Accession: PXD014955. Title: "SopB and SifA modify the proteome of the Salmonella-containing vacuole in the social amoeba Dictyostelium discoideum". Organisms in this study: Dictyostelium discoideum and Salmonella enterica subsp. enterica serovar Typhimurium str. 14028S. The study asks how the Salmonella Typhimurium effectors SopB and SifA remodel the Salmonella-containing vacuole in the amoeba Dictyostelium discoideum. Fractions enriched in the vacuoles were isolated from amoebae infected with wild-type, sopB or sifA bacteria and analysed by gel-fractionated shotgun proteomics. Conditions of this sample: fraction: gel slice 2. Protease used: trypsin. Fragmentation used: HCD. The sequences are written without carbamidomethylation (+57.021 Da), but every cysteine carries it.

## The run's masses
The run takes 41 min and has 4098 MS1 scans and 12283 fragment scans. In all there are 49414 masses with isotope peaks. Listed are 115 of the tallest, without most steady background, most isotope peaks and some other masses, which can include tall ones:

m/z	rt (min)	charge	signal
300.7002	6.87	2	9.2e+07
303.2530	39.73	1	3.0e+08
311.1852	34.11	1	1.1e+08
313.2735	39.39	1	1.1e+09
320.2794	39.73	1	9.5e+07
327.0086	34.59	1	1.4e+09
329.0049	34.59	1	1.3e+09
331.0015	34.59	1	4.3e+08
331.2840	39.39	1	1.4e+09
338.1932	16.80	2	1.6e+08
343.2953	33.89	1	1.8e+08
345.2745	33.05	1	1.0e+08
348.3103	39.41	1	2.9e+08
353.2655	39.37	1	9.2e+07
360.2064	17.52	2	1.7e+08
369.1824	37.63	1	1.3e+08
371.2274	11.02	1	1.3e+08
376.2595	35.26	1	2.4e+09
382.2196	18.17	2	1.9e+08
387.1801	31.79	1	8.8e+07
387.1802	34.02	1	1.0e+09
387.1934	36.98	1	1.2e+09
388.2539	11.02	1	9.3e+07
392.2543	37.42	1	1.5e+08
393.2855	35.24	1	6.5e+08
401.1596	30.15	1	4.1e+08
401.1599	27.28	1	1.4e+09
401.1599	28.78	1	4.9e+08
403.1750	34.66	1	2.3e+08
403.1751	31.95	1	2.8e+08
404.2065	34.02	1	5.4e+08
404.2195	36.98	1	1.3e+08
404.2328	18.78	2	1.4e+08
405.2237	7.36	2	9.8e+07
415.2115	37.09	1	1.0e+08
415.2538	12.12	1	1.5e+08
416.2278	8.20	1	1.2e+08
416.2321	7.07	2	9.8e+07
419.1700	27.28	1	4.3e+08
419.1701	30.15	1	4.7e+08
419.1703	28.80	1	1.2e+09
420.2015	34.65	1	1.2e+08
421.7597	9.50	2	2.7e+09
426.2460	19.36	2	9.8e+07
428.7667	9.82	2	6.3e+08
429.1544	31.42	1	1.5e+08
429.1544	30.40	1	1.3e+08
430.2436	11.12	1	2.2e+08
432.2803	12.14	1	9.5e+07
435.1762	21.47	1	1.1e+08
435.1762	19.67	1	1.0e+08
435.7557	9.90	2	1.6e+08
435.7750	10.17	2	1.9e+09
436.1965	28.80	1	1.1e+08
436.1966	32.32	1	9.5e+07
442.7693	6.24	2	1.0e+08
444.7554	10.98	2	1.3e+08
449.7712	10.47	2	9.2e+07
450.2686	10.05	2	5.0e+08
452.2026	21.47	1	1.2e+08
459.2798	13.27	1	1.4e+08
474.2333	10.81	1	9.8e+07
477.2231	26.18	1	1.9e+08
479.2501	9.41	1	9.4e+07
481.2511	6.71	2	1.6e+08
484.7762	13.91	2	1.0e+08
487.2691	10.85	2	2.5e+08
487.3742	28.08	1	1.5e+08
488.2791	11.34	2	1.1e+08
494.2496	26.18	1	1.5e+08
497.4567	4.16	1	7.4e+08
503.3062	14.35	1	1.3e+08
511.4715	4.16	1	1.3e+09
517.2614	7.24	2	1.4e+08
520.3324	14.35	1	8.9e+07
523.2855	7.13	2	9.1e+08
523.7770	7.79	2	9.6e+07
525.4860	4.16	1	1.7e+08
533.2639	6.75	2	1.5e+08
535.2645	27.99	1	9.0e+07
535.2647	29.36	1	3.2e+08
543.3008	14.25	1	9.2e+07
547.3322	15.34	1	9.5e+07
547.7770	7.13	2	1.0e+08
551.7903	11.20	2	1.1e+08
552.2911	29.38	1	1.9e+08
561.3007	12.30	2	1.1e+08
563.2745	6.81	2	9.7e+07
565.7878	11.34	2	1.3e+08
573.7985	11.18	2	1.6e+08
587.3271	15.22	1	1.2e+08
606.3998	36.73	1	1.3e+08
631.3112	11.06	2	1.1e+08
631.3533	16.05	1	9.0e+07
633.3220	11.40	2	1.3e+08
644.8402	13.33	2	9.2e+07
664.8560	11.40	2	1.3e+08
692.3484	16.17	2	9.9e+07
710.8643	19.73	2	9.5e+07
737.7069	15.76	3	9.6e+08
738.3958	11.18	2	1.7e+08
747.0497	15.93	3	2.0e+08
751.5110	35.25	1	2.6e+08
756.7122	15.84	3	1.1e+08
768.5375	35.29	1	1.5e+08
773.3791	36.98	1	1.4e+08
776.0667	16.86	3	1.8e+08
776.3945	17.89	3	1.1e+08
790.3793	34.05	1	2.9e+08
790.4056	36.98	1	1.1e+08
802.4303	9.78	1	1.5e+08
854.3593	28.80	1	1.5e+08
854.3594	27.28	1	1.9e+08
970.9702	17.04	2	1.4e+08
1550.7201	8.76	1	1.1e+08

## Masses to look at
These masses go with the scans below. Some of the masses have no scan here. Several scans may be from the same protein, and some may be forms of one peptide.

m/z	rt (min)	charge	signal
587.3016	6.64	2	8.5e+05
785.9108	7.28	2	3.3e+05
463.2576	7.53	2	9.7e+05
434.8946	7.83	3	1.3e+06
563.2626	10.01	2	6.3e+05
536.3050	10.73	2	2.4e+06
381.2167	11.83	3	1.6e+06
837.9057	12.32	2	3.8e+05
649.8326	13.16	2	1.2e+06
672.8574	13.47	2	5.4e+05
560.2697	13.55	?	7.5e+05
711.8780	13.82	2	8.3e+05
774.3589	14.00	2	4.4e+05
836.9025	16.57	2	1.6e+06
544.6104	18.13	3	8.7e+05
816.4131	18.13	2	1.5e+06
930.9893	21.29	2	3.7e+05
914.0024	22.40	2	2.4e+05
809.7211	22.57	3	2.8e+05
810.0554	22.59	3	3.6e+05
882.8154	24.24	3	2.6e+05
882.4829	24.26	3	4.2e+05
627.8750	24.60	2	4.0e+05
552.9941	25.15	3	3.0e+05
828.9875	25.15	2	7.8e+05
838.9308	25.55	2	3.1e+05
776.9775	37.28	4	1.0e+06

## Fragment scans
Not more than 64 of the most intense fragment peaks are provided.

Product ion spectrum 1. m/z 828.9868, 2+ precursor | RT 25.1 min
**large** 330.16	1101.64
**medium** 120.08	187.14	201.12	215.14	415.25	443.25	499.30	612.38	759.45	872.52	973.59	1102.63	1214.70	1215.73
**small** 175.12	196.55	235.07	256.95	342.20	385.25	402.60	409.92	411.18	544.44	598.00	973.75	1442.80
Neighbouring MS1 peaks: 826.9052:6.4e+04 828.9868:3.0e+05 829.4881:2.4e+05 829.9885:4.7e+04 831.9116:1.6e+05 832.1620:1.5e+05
Labelled peaks:
y1 +R: 175.12
y3 +PL: 385.25
y4 +N: 499.30
y5 +L: 612.38
y6 +F: 759.45
y7 +I: 872.52
y8 +T: 973.59
y9 +Q: 1101.64
y10 +I: 1214.70
b2 +TL: 215.14
b3 +D: 330.16
b4 +I: 443.25
a2: 187.14
a4: 415.25
int LDI: 342.20
immonium F: 120.08
Interpretation: TLDIIQTIFLNPLR
Probability correct: 0.99
Other contenders: none

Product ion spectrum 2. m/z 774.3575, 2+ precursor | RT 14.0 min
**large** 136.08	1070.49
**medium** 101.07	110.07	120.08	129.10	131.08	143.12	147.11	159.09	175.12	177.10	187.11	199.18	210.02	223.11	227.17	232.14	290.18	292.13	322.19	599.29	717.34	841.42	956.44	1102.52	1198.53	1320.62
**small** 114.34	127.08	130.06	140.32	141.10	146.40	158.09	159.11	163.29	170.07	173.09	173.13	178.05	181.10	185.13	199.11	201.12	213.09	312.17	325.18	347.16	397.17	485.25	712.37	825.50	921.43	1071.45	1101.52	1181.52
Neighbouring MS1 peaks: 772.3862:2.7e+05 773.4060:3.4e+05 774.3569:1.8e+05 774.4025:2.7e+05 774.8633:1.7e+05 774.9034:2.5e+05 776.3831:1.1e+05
Labelled peaks:
y1 +R: 175.12
y2 +F: 322.19
y3 +Y: 485.25
y4 +N: 599.29
y5 +I: 712.37
y6 +E: 841.42
y7 +D: 956.44
y8 +N: 1070.49
y9 +Q: 1198.53
b2 +VS: 187.11
y1-NH3: 158.09
y9-NH3: 1181.52
a2: 159.11
immonium Q: 101.07
immonium F: 120.08
immonium Y: 136.08
Interpretation: VSYQNDEINYFR
Probability correct: 0.99
Other contenders: none

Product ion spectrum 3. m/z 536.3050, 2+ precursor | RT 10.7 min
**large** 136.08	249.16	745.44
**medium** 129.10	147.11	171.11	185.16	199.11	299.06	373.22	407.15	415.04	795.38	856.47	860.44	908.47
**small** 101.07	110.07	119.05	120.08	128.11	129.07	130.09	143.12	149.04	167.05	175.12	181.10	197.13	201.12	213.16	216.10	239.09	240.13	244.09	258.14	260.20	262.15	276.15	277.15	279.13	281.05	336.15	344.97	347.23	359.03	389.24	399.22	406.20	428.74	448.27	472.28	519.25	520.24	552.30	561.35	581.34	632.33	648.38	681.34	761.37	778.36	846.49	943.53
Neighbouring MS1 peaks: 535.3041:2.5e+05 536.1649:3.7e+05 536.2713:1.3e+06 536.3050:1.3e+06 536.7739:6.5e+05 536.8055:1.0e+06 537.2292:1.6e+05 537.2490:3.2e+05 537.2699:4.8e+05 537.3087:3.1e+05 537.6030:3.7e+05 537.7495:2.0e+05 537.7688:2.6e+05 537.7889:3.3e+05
Labelled peaks:
y1 +K: 147.11
y2 +I: 260.20
y3 +S: 347.23
y4 +T: 448.27
y5 +L: 561.35
y6 +S: 648.38
y7 +P: 745.44
y7²⁺: 373.22
y8 +T: 846.49
y9 +P: 943.53
y9²⁺: 472.28
b2 +GA: 129.07
y1-H2O: 129.10
y1-NH3: 130.09
b5-H2O: 406.20
a2: 101.07
int TPSL: 399.22
Interpretation: GAPTPSLTSIK
Probability correct: 0.99
Other contenders: none

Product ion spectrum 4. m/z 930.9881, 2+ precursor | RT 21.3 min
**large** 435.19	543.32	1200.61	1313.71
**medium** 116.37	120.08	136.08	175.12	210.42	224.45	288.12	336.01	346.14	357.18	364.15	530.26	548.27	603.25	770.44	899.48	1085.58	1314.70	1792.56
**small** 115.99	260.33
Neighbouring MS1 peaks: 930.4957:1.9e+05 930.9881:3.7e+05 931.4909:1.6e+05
Labelled peaks:
y1 +R: 175.12
y5: 543.32
y7 +NL: 770.44
y8 +E: 899.48
y10 +SV: 1085.58
y11 +D: 1200.61
y12 +I: 1313.71
b3 +FTD: 364.15
b4 +A: 435.19
b5 +I: 548.27
b3-H2O: 346.14
b5-H2O: 530.26
int TDA: 288.12
int ENL: 357.18
immonium F: 120.08
Interpretation: FTDAIIDSVENLPASLR
Probability correct: 0.99
Other contenders: none

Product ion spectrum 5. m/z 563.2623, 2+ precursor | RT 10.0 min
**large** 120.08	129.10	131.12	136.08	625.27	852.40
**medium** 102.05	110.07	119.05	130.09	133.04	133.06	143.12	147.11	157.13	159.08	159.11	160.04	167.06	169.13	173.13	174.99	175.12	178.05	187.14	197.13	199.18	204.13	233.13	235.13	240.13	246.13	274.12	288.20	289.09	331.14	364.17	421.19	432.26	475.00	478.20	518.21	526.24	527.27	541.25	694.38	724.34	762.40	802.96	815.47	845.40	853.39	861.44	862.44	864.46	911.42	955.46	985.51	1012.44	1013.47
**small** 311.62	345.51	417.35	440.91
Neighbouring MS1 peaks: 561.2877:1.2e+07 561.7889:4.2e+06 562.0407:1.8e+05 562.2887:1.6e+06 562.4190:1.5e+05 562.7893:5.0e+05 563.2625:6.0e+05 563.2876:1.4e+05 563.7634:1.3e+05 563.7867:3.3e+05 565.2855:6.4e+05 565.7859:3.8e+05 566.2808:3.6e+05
Labelled peaks:
y1 +K: 147.11
y2 +G: 204.13
y3 +C: 364.17
y4 +G: 421.19
y5 +G: 478.20
y6 +F: 625.27
y7 +V: 724.34
y9 +GA: 852.40
y10 +C: 1012.44
b2 +LC: 274.12
b3 +G: 331.14
y1-H2O: 129.10
y1-NH3: 130.09
a2: 246.13
int CGA: 289.09
immonium F: 120.08
immonium C(cam): 133.04
Interpretation: LCGAVFGGCGK
Probability correct: 0.99
Other contenders: none

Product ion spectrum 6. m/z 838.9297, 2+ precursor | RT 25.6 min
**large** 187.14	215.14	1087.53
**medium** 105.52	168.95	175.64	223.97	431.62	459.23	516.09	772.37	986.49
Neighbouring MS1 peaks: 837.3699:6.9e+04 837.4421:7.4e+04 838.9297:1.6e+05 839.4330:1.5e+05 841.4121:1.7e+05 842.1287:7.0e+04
Labelled peaks:
y6: 772.37
y8 +TL: 986.49
y9 +T: 1087.53
b2 +TI: 215.14
b4-H2O: 459.23
a2: 187.14
Interpretation: TIFDITTLFTDYAR
Probability correct: 0.90
Other contenders: none

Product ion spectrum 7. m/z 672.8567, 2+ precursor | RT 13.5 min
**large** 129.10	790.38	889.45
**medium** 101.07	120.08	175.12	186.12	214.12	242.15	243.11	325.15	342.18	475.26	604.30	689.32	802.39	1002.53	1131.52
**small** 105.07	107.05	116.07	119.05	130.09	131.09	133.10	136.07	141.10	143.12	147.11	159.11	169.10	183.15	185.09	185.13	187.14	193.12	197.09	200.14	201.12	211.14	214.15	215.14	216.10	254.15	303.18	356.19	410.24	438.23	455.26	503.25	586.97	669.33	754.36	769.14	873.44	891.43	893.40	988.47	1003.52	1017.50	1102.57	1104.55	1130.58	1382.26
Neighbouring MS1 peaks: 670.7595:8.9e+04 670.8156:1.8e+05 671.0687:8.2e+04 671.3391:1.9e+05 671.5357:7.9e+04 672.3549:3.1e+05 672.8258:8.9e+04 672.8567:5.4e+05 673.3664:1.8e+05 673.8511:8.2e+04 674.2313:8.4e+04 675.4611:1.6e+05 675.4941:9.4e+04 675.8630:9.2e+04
Labelled peaks:
y1 +R: 175.12
y4 +VNS: 475.26
y5 +E: 604.30
y6 +W: 790.38
y7 +V: 889.45
y8 +L: 1002.53
y9 +Q: 1130.58
b2 +VN: 214.12
b3 +Q: 342.18
b4 +L: 455.26
b2-NH3: 197.09
b3-NH3: 325.15
b4-NH3: 438.23
a2: 186.12
int QL-CO: 214.15
int QL: 242.15
int NQ: 243.11
int NQL: 356.19
immonium Q: 101.07
Interpretation: VNQLVWEVNSR via the M+1 peak
Probability correct: 0.99
Other contenders: none

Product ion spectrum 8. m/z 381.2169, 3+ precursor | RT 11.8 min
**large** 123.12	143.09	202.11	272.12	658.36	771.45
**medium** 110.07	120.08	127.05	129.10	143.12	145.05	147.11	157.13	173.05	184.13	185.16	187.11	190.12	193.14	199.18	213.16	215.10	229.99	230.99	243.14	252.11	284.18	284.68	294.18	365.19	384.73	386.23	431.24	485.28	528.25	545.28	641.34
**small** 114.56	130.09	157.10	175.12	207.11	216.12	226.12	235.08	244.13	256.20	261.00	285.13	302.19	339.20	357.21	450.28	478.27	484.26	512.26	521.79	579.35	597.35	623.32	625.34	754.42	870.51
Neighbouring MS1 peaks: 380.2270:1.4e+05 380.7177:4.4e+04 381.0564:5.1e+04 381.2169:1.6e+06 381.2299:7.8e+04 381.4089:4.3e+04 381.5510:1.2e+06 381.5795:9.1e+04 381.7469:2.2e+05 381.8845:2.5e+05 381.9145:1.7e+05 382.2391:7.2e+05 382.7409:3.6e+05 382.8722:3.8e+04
Labelled peaks:
y1 +K: 147.11
y2 +F: 294.18
y3 +H: 431.24
y3²⁺: 216.12
y4 +N: 545.28
y5 +L: 658.36
y6 +L: 771.45
y6²⁺: 386.23
y7 +V: 870.51
y9²⁺ +GD: 521.79
b2 +VG: 157.10
b3 +D: 272.12
y1-NH3: 130.09
y4-NH3: 528.25
y5-NH3: 641.34
y6-NH3: 754.42
y8-H2O²⁺: 484.26
b6-H2O: 579.35
a2: 129.10
a3: 244.13
int GD: 173.05
int VL-CO: 185.16
int DV-CO: 187.11
int VL: 213.16
int DV: 215.10
int NH: 252.11
int HF: 285.13
int LNH: 365.19
int LLNH: 478.27
int LNHF: 512.26
immonium H: 110.07
immonium F: 120.08
Interpretation: VGDVLLNHFK
Probability correct: 0.99
Other contenders: none

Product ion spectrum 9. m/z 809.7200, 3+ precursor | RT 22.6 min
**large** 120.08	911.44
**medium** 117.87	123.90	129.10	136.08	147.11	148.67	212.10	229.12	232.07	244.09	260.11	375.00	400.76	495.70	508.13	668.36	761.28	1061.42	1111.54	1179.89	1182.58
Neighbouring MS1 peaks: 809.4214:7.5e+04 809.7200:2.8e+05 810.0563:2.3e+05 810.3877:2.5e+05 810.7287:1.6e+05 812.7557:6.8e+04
Labelled peaks:
y1 +K: 147.11
y6: 668.36
y8 +DQ: 911.44
y10 +SI: 1111.54
y11 +A: 1182.58
b2 +AC: 232.07
b10: 1061.42
y1-H2O: 129.10
b7-NH3: 761.28
int ID: 229.12
int DQ: 244.09
immonium F: 120.08
Interpretation: ACFDGNIDPALAASIDQFSSSIK
Probability correct: 0.90
Other contenders: none

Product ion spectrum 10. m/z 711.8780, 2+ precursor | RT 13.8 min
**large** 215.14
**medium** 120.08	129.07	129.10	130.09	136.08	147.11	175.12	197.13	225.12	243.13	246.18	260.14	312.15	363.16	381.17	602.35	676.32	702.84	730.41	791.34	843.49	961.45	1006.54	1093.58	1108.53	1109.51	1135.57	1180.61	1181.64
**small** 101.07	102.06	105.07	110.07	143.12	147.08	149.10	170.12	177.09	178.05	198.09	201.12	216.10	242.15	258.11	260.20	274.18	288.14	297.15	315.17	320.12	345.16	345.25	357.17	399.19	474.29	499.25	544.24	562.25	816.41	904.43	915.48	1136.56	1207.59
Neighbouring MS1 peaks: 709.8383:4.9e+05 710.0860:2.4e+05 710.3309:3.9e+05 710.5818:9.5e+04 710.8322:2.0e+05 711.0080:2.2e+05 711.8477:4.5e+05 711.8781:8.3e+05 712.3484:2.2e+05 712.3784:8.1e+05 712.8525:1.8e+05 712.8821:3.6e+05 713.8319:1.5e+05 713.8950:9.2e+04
Labelled peaks:
y1 +K: 147.11
y2 +V: 246.18
y3 +V: 345.25
y4 +E: 474.29
y5 +Q: 602.35
y6 +Q: 730.41
y7 +L: 843.49
y8 +Y: 1006.54
y9 +S: 1093.58
y10 +S: 1180.61
b2 +EI: 243.13
y1-H2O: 129.10
y1-NH3: 130.09
b2-H2O: 225.12
b3-H2O: 312.15
b4-H2O: 399.19
b5-H2O: 562.25
a1: 102.06
a2: 215.14
int IS: 201.12
int LQ: 242.15
int QE: 258.11
int QEV: 357.17
int LQQE: 499.25
immonium Q: 101.07
immonium Y: 136.08
Interpretation: EISSYLQQEVVK
Probability correct: 0.99
Other contenders: none
Likely co-fragmented peptide: QSVFGLDESGEVR (2+), giving y1 175.12, b2 216.10, y2 274.18, b3 315.17, y7 791.34, y9 961.45, y10 1108.53, y11 1207.59

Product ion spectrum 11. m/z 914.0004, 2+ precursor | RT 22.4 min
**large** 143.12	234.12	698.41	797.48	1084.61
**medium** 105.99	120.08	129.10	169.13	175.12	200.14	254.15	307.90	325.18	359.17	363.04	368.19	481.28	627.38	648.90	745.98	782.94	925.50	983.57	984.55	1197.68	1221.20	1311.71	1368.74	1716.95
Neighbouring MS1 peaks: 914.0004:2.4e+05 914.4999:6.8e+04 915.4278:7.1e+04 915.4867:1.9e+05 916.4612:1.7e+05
Labelled peaks:
y1 +R: 175.12
y5: 627.38
y6 +A: 698.41
y7 +V: 797.48
y8 +W: 983.57
y9 +T: 1084.61
y10 +I: 1197.68
y11 +N: 1311.71
y12 +G: 1368.74
y14²⁺ +PV: 782.94
b3 +NFP: 359.17
a2: 234.12
int PVG: 254.15
int PVGN: 368.19
int PVGNI: 481.28
immonium F: 120.08
Interpretation: NFPVGNITWVAPEILR via the M+1 peak
Probability correct: 0.99
Other contenders: none

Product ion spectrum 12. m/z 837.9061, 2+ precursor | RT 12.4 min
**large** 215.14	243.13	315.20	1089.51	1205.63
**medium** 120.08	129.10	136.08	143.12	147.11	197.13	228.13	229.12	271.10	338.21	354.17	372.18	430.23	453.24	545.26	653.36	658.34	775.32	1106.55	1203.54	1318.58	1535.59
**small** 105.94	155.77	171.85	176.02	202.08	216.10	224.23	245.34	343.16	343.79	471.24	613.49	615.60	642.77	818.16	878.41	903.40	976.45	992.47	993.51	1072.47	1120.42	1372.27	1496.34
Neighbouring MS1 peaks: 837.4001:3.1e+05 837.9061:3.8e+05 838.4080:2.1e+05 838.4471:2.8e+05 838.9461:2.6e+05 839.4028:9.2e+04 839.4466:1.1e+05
Labelled peaks:
y1 +K: 147.11
y3 +PA: 315.20
y4 +D: 430.23
y6 +EV: 658.34
y9 +NGY: 992.47
y10 +P: 1089.51
y10²⁺: 545.26
y11 +N: 1203.54
y12 +D: 1318.58
b2 +EI: 243.13
b4 +ID: 471.24
y1-H2O: 129.10
b3-H2O: 338.21
a2: 215.14
int ID: 229.12
int IDN: 343.16
immonium Y: 136.08
Interpretation: EIIDNPNGYEVDPAK via the M+1 peak
Probability correct: 0.99
Other contenders: none

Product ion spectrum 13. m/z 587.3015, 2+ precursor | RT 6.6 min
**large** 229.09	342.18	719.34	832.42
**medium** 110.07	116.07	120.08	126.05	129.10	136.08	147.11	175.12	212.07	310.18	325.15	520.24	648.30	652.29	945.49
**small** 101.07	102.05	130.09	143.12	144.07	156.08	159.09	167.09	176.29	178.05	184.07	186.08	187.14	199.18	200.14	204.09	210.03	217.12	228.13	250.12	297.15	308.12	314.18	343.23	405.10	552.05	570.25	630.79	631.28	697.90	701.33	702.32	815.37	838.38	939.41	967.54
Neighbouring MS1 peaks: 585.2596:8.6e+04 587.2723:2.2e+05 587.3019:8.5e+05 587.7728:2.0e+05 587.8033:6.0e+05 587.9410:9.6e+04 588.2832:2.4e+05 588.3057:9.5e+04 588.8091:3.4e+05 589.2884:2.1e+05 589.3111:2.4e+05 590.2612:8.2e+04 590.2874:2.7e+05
Labelled peaks:
y1 +R: 175.12
y5: 520.24
y6 +Q: 648.30
y7 +A: 719.34
y8 +L: 832.42
b2 +NN: 229.09
b3 +L: 342.18
y6-NH3: 631.28
y7-H2O: 701.33
y7-NH3: 702.32
b2-NH3: 212.07
b3-NH3: 325.15
a3: 314.18
int NL-CO: 200.14
int NL: 228.13
immonium Q: 101.07
Interpretation: NNLLAQSNSGR
Probability correct: 0.99
Other contenders: none

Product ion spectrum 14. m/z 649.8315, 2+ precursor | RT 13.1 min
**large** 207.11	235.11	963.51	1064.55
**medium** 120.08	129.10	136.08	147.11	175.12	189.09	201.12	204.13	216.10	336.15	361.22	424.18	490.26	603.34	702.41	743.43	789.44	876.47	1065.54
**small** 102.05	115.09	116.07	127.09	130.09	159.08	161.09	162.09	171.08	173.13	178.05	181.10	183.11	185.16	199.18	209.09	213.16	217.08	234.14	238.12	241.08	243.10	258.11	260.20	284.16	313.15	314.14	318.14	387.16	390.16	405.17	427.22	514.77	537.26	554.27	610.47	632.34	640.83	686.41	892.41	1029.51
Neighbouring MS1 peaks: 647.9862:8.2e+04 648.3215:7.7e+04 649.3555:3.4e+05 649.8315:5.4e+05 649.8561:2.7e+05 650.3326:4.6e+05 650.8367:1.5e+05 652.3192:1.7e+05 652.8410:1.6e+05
Labelled peaks:
y1 +R: 175.12
y3 +SV: 361.22
y4 +E: 490.26
y5 +L: 603.34
y6 +V: 702.41
y7 +S: 789.44
y8 +S: 876.47
y9 +S: 963.51
y10 +T: 1064.55
b2 +SF: 235.11
b3 +T: 336.15
b3-H2O: 318.14
b4-H2O: 405.17
a2: 207.11
int TS-CO: 161.09
int TS-H2O: 171.08
int VL-CO: 185.16
int TS: 189.09
int VL: 213.16
int ES: 217.08
immonium E: 102.05
immonium F: 120.08
Interpretation: SFTSSSVLESVR
Probability correct: 0.99
Other contenders: none

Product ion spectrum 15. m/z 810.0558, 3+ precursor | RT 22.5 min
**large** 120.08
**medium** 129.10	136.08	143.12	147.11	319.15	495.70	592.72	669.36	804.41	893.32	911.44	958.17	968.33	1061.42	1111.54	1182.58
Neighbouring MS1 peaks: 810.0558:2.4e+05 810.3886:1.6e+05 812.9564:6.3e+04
Labelled peaks:
y1 +K: 147.11
y8: 911.44
y10 +SI: 1111.54
y11 +A: 1182.58
b8: 893.32
b10 +PA: 1061.42
y1-H2O: 129.10
immonium F: 120.08
Interpretation: ACFDGNIDPALAASIDQFSSSIK via the M+1 peak
Probability correct: 0.60
Other contenders: something unlisted - 0.40

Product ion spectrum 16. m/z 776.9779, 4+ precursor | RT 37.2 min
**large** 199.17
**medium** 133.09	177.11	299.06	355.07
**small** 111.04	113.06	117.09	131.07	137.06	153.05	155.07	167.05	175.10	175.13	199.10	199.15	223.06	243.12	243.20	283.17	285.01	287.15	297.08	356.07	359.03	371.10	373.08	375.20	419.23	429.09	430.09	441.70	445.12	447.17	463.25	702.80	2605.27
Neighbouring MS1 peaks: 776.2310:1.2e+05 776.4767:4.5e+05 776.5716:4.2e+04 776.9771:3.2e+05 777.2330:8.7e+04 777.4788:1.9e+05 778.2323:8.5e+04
Labelled peaks: no ion series assigned
Interpretation: no reliable match

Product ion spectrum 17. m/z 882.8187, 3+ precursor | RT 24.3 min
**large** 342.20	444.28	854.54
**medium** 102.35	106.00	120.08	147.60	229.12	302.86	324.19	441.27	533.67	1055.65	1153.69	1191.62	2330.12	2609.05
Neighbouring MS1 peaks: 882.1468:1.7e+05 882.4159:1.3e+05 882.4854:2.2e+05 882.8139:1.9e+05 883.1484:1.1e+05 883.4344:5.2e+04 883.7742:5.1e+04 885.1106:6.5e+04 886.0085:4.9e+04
Labelled peaks:
y4: 444.28
b2 +EV: 229.12
b3 +L: 342.20
b4 +V: 441.27
b3-H2O: 324.19
immonium F: 120.08
Interpretation: EVLVFGN[Deamidated]GAAM[Oxidation]GAASVVSLPTLVPSLK via the M+2 peak
Probability correct: 0.40
Other contenders: EVLVFGNGAAM[Oxidation]GAASVVSLPTLVPSLK via the M+3 peak - 0.15; something unlisted - 0.45

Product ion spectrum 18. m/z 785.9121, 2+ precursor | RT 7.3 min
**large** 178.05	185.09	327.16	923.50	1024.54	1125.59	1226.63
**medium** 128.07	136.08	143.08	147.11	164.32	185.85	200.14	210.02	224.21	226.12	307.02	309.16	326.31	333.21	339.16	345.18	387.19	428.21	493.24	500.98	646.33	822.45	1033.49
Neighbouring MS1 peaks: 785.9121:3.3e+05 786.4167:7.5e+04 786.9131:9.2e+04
Labelled peaks:
y1 +K: 147.11
y3 +SV: 333.21
y8: 822.45
y9 +T: 923.50
y10 +T: 1024.54
y11 +T: 1125.59
y12 +T: 1226.63
b2 +AA: 143.08
b4 +TT: 345.18
b3-H2O: 226.12
b4-H2O: 327.16
b5-H2O: 428.21
Interpretation: AATTTTTTTTSSISVK
Probability correct: 0.99
Other contenders: none

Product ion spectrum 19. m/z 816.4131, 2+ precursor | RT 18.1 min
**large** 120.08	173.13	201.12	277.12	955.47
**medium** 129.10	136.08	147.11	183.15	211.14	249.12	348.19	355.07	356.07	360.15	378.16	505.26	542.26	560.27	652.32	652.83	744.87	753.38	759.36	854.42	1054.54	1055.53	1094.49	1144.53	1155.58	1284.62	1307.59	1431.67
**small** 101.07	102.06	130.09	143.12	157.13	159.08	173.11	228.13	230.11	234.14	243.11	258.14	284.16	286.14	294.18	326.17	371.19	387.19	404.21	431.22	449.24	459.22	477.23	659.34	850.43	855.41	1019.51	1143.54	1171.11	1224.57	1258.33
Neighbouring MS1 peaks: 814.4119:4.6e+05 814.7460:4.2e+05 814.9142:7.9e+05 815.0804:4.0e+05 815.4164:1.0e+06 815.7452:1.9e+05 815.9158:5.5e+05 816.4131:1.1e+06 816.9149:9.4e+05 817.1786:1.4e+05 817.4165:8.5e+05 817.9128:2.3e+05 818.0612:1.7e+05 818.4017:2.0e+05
Labelled peaks:
y1 +K: 147.11
y3 +QE: 404.21
y4 +T: 505.26
y5 +F: 652.32
y6 +T: 753.38
y7 +T: 854.42
y8 +T: 955.47
y9 +V: 1054.54
y10 +T: 1155.58
y11 +E: 1284.62
b2 +SI: 201.12
b3 +F: 348.19
b4 +E: 477.23
y1-H2O: 129.10
y1-NH3: 130.09
y2-H2O: 258.14
y3-NH3: 387.19
b4-H2O: 459.22
b5-H2O: 560.27
b6-H2O: 659.34
a2: 173.13
a4: 449.24
int TQ: 230.11
int TF: 249.12
int FE: 277.12
int FET-H2O: 360.15
int FET: 378.16
immonium Q: 101.07
immonium E: 102.06
immonium F: 120.08
Interpretation: SIFETVTTTFTQEK
Probability correct: 0.99
Other contenders: none

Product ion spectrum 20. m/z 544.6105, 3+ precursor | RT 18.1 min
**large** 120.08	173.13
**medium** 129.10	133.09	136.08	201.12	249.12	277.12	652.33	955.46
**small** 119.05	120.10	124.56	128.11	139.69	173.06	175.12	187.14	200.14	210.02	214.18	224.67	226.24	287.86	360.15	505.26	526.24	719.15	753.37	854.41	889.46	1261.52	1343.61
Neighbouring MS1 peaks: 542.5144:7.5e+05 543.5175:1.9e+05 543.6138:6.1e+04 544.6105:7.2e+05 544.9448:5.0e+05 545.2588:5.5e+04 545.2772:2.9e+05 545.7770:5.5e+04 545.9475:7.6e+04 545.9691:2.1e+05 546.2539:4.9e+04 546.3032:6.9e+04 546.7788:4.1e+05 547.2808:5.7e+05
The same neutral mass as scan 19, at another charge and at about the same time. Shared peaks include scan 19's b2, y4, y5, y6, y7 and y8.
Labelled peaks:
y4: 505.26
y5 +F: 652.33
y6 +T: 753.37
y7 +T: 854.41
y8 +T: 955.46
b2 +SI: 201.12
y1-H2O: 129.10
a2: 173.13
int TF: 249.12
int FE: 277.12
immonium F: 120.08
Interpretation: SIFETVTTTFTQEK
Probability correct: 0.90
Other contenders: none

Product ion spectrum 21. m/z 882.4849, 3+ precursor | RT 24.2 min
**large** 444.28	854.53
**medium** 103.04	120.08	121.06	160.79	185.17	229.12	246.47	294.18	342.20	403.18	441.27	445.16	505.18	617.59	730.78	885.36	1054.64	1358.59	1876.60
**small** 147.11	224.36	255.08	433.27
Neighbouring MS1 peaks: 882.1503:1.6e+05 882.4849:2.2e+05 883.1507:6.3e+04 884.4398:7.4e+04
Labelled peaks:
y1 +K: 147.11
y4 +PSL: 444.28
y8: 854.53
y10 +SL: 1054.64
b2 +EV: 229.12
b3 +L: 342.20
b4 +V: 441.27
immonium F: 120.08
Interpretation: EVLVFGNGAAM[Oxidation]GAASVVSLPTLVPSLK via the M+2 peak
Probability correct: 0.50
Other contenders: EVLVFGN[Deamidated]GAAM[Oxidation]GAASVVSLPTLVPSLK via the M+1 peak - 0.40

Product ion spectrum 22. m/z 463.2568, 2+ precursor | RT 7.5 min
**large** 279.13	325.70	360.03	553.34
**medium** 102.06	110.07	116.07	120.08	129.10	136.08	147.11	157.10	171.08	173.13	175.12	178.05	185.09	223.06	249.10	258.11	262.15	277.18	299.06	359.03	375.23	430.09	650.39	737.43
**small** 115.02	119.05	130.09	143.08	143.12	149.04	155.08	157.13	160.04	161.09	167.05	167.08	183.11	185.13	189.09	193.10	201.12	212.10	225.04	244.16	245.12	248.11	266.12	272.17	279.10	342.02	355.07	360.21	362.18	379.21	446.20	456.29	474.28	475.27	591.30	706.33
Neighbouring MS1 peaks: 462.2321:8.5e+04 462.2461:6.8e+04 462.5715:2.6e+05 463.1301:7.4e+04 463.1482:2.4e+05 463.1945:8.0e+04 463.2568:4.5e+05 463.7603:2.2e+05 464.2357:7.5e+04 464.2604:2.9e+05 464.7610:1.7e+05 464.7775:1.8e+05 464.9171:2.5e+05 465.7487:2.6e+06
Labelled peaks:
y1 +R: 175.12
y2 +P: 272.17
y4 +AL: 456.29
y5 +P: 553.34
y5²⁺: 277.18
y6 +P: 650.39
y6²⁺: 325.70
y7 +S: 737.43
b2 +ST: 189.09
y7-H2O²⁺: 360.21
b2-H2O: 171.08
b3-H2O: 258.11
a2: 161.09
Interpretation: STSPPALPR
Probability correct: 0.98
Other contenders: none

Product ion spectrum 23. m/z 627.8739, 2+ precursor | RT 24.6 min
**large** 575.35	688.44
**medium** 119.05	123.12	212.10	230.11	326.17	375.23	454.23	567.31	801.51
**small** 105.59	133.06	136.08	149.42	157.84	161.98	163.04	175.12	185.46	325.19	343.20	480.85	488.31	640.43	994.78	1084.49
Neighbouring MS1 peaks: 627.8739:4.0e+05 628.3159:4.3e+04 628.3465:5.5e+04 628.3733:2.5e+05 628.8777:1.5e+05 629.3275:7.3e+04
Labelled peaks:
y1 +R: 175.12
y3 +SI: 375.23
y4 +L: 488.31
y5 +S: 575.35
y6 +I: 688.44
y7 +L: 801.51
b3 +[Gln->pyro-Glu]-QLT: 326.17
b4 +Q: 454.23
b5 +L: 567.31
int TQ-H2O: 212.10
int TQ: 230.11
int LTQ-H2O: 325.19
int LTQ: 343.20
Interpretation: [Gln->pyro-Glu]-QLTQLISLSIR
Probability correct: 0.99
Other contenders: none

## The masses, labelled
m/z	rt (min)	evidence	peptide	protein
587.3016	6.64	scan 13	NNLLAQSNSGR	Transmembrane protein (Q54J51)
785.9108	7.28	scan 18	AATTTTTTTTSSISVK	pikH
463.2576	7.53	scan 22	STSPPALPR	Regulator of chromosome condensation domain-containing protein (Q55CR5)
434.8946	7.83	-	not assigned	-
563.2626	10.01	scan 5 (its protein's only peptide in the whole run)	LCGAVFGGCGK	DDB_G0292056 (rests on one peptide)
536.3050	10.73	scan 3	GAPTPSLTSIK	Regulator of chromosome condensation domain-containing protein (Q55CR5)
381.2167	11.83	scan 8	VGDVLLNHFK	Regulator of chromosome condensation domain-containing protein (Q55CR5)
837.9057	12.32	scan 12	EIIDNPNGYEVDPAK via the M+1 peak	Regulator of chromosome condensation domain-containing protein (Q55CR5)
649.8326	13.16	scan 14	SFTSSSVLESVR	Transmembrane protein (Q54J51)
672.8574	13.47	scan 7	VNQLVWEVNSR via the M+1 peak	roco6
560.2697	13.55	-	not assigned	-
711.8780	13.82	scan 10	EISSYLQQEVVK	Regulator of chromosome condensation domain-containing protein (Q55CR5)
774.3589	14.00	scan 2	VSYQNDEINYFR	pikH
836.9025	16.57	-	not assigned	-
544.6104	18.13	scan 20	SIFETVTTTFTQEK	Regulator of chromosome condensation domain-containing protein (Q55CR5)
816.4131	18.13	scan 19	SIFETVTTTFTQEK	Regulator of chromosome condensation domain-containing protein (Q55CR5)
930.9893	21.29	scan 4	FTDAIIDSVENLPASLR	Regulator of chromosome condensation domain-containing protein (Q55CR5)
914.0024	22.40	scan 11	NFPVGNITWVAPEILR via the M+1 peak	roco6
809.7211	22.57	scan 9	ACFDGNIDPALAASIDQFSSSIK	Regulator of chromosome condensation domain-containing protein (Q55CR5)
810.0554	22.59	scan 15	ACFDGNIDPALAASIDQFSSSIK via the M+1 peak (uncertain)	Regulator of chromosome condensation domain-containing protein (Q55CR5), if the peptide is right
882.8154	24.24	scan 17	EVLVFGN[Deamidated]GAAM[Oxidation]GAASVVSLPTLVPSLK via the M+2 peak (only a guess)	Regulator of chromosome condensation domain-containing protein (Q55CR5), if the peptide is right
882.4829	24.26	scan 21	EVLVFGNGAAM[Oxidation]GAASVVSLPTLVPSLK via the M+2 peak (uncertain)	Regulator of chromosome condensation domain-containing protein (Q55CR5)
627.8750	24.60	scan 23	[Gln->pyro-Glu]-QLTQLISLSIR	roco6
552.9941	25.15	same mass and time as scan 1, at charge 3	TLDIIQTIFLNPLR	Regulator of chromosome condensation domain-containing protein (Q55CR5)
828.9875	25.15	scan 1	TLDIIQTIFLNPLR	Regulator of chromosome condensation domain-containing protein (Q55CR5)
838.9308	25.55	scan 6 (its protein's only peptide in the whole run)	TIFDITTLFTDYAR	nup155 (rests on one peptide)
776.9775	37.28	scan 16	not assigned	-

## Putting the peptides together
- Scans 1, 3, 4, 8, 9, 10, 12, 19, 20, 21 and 22: 10 peptides of Regulator of chromosome condensation domain-containing protein (DDB_G0269934, Q55CR5). These scans cover residues 160-168, 928-954, 1097-1110, 1168-1177, 1372-1394, 1546-1570, 1823-1837 and 1859-1887 of its 2044 residues. Scans 15 and 17 may belong here too.
- Scans 2 and 18: 2 peptides of Uncharacterized protein (pikH, Q54F55). These scans cover residues 678-689 and 813-828 of its 1820 residues.
- Scans 7, 11 and 23: 3 peptides of Probable serine/threonine-protein kinase roco6 (roco6, Q54WS5). These scans cover residues 121-131, 1520-1535 and 1740-1750 of its 2147 residues.
- Scans 13 and 14: 2 peptides of Transmembrane protein (DDB_G0288293, Q54J51). These scans cover residues 92-102 and 104-115 of its 281 residues.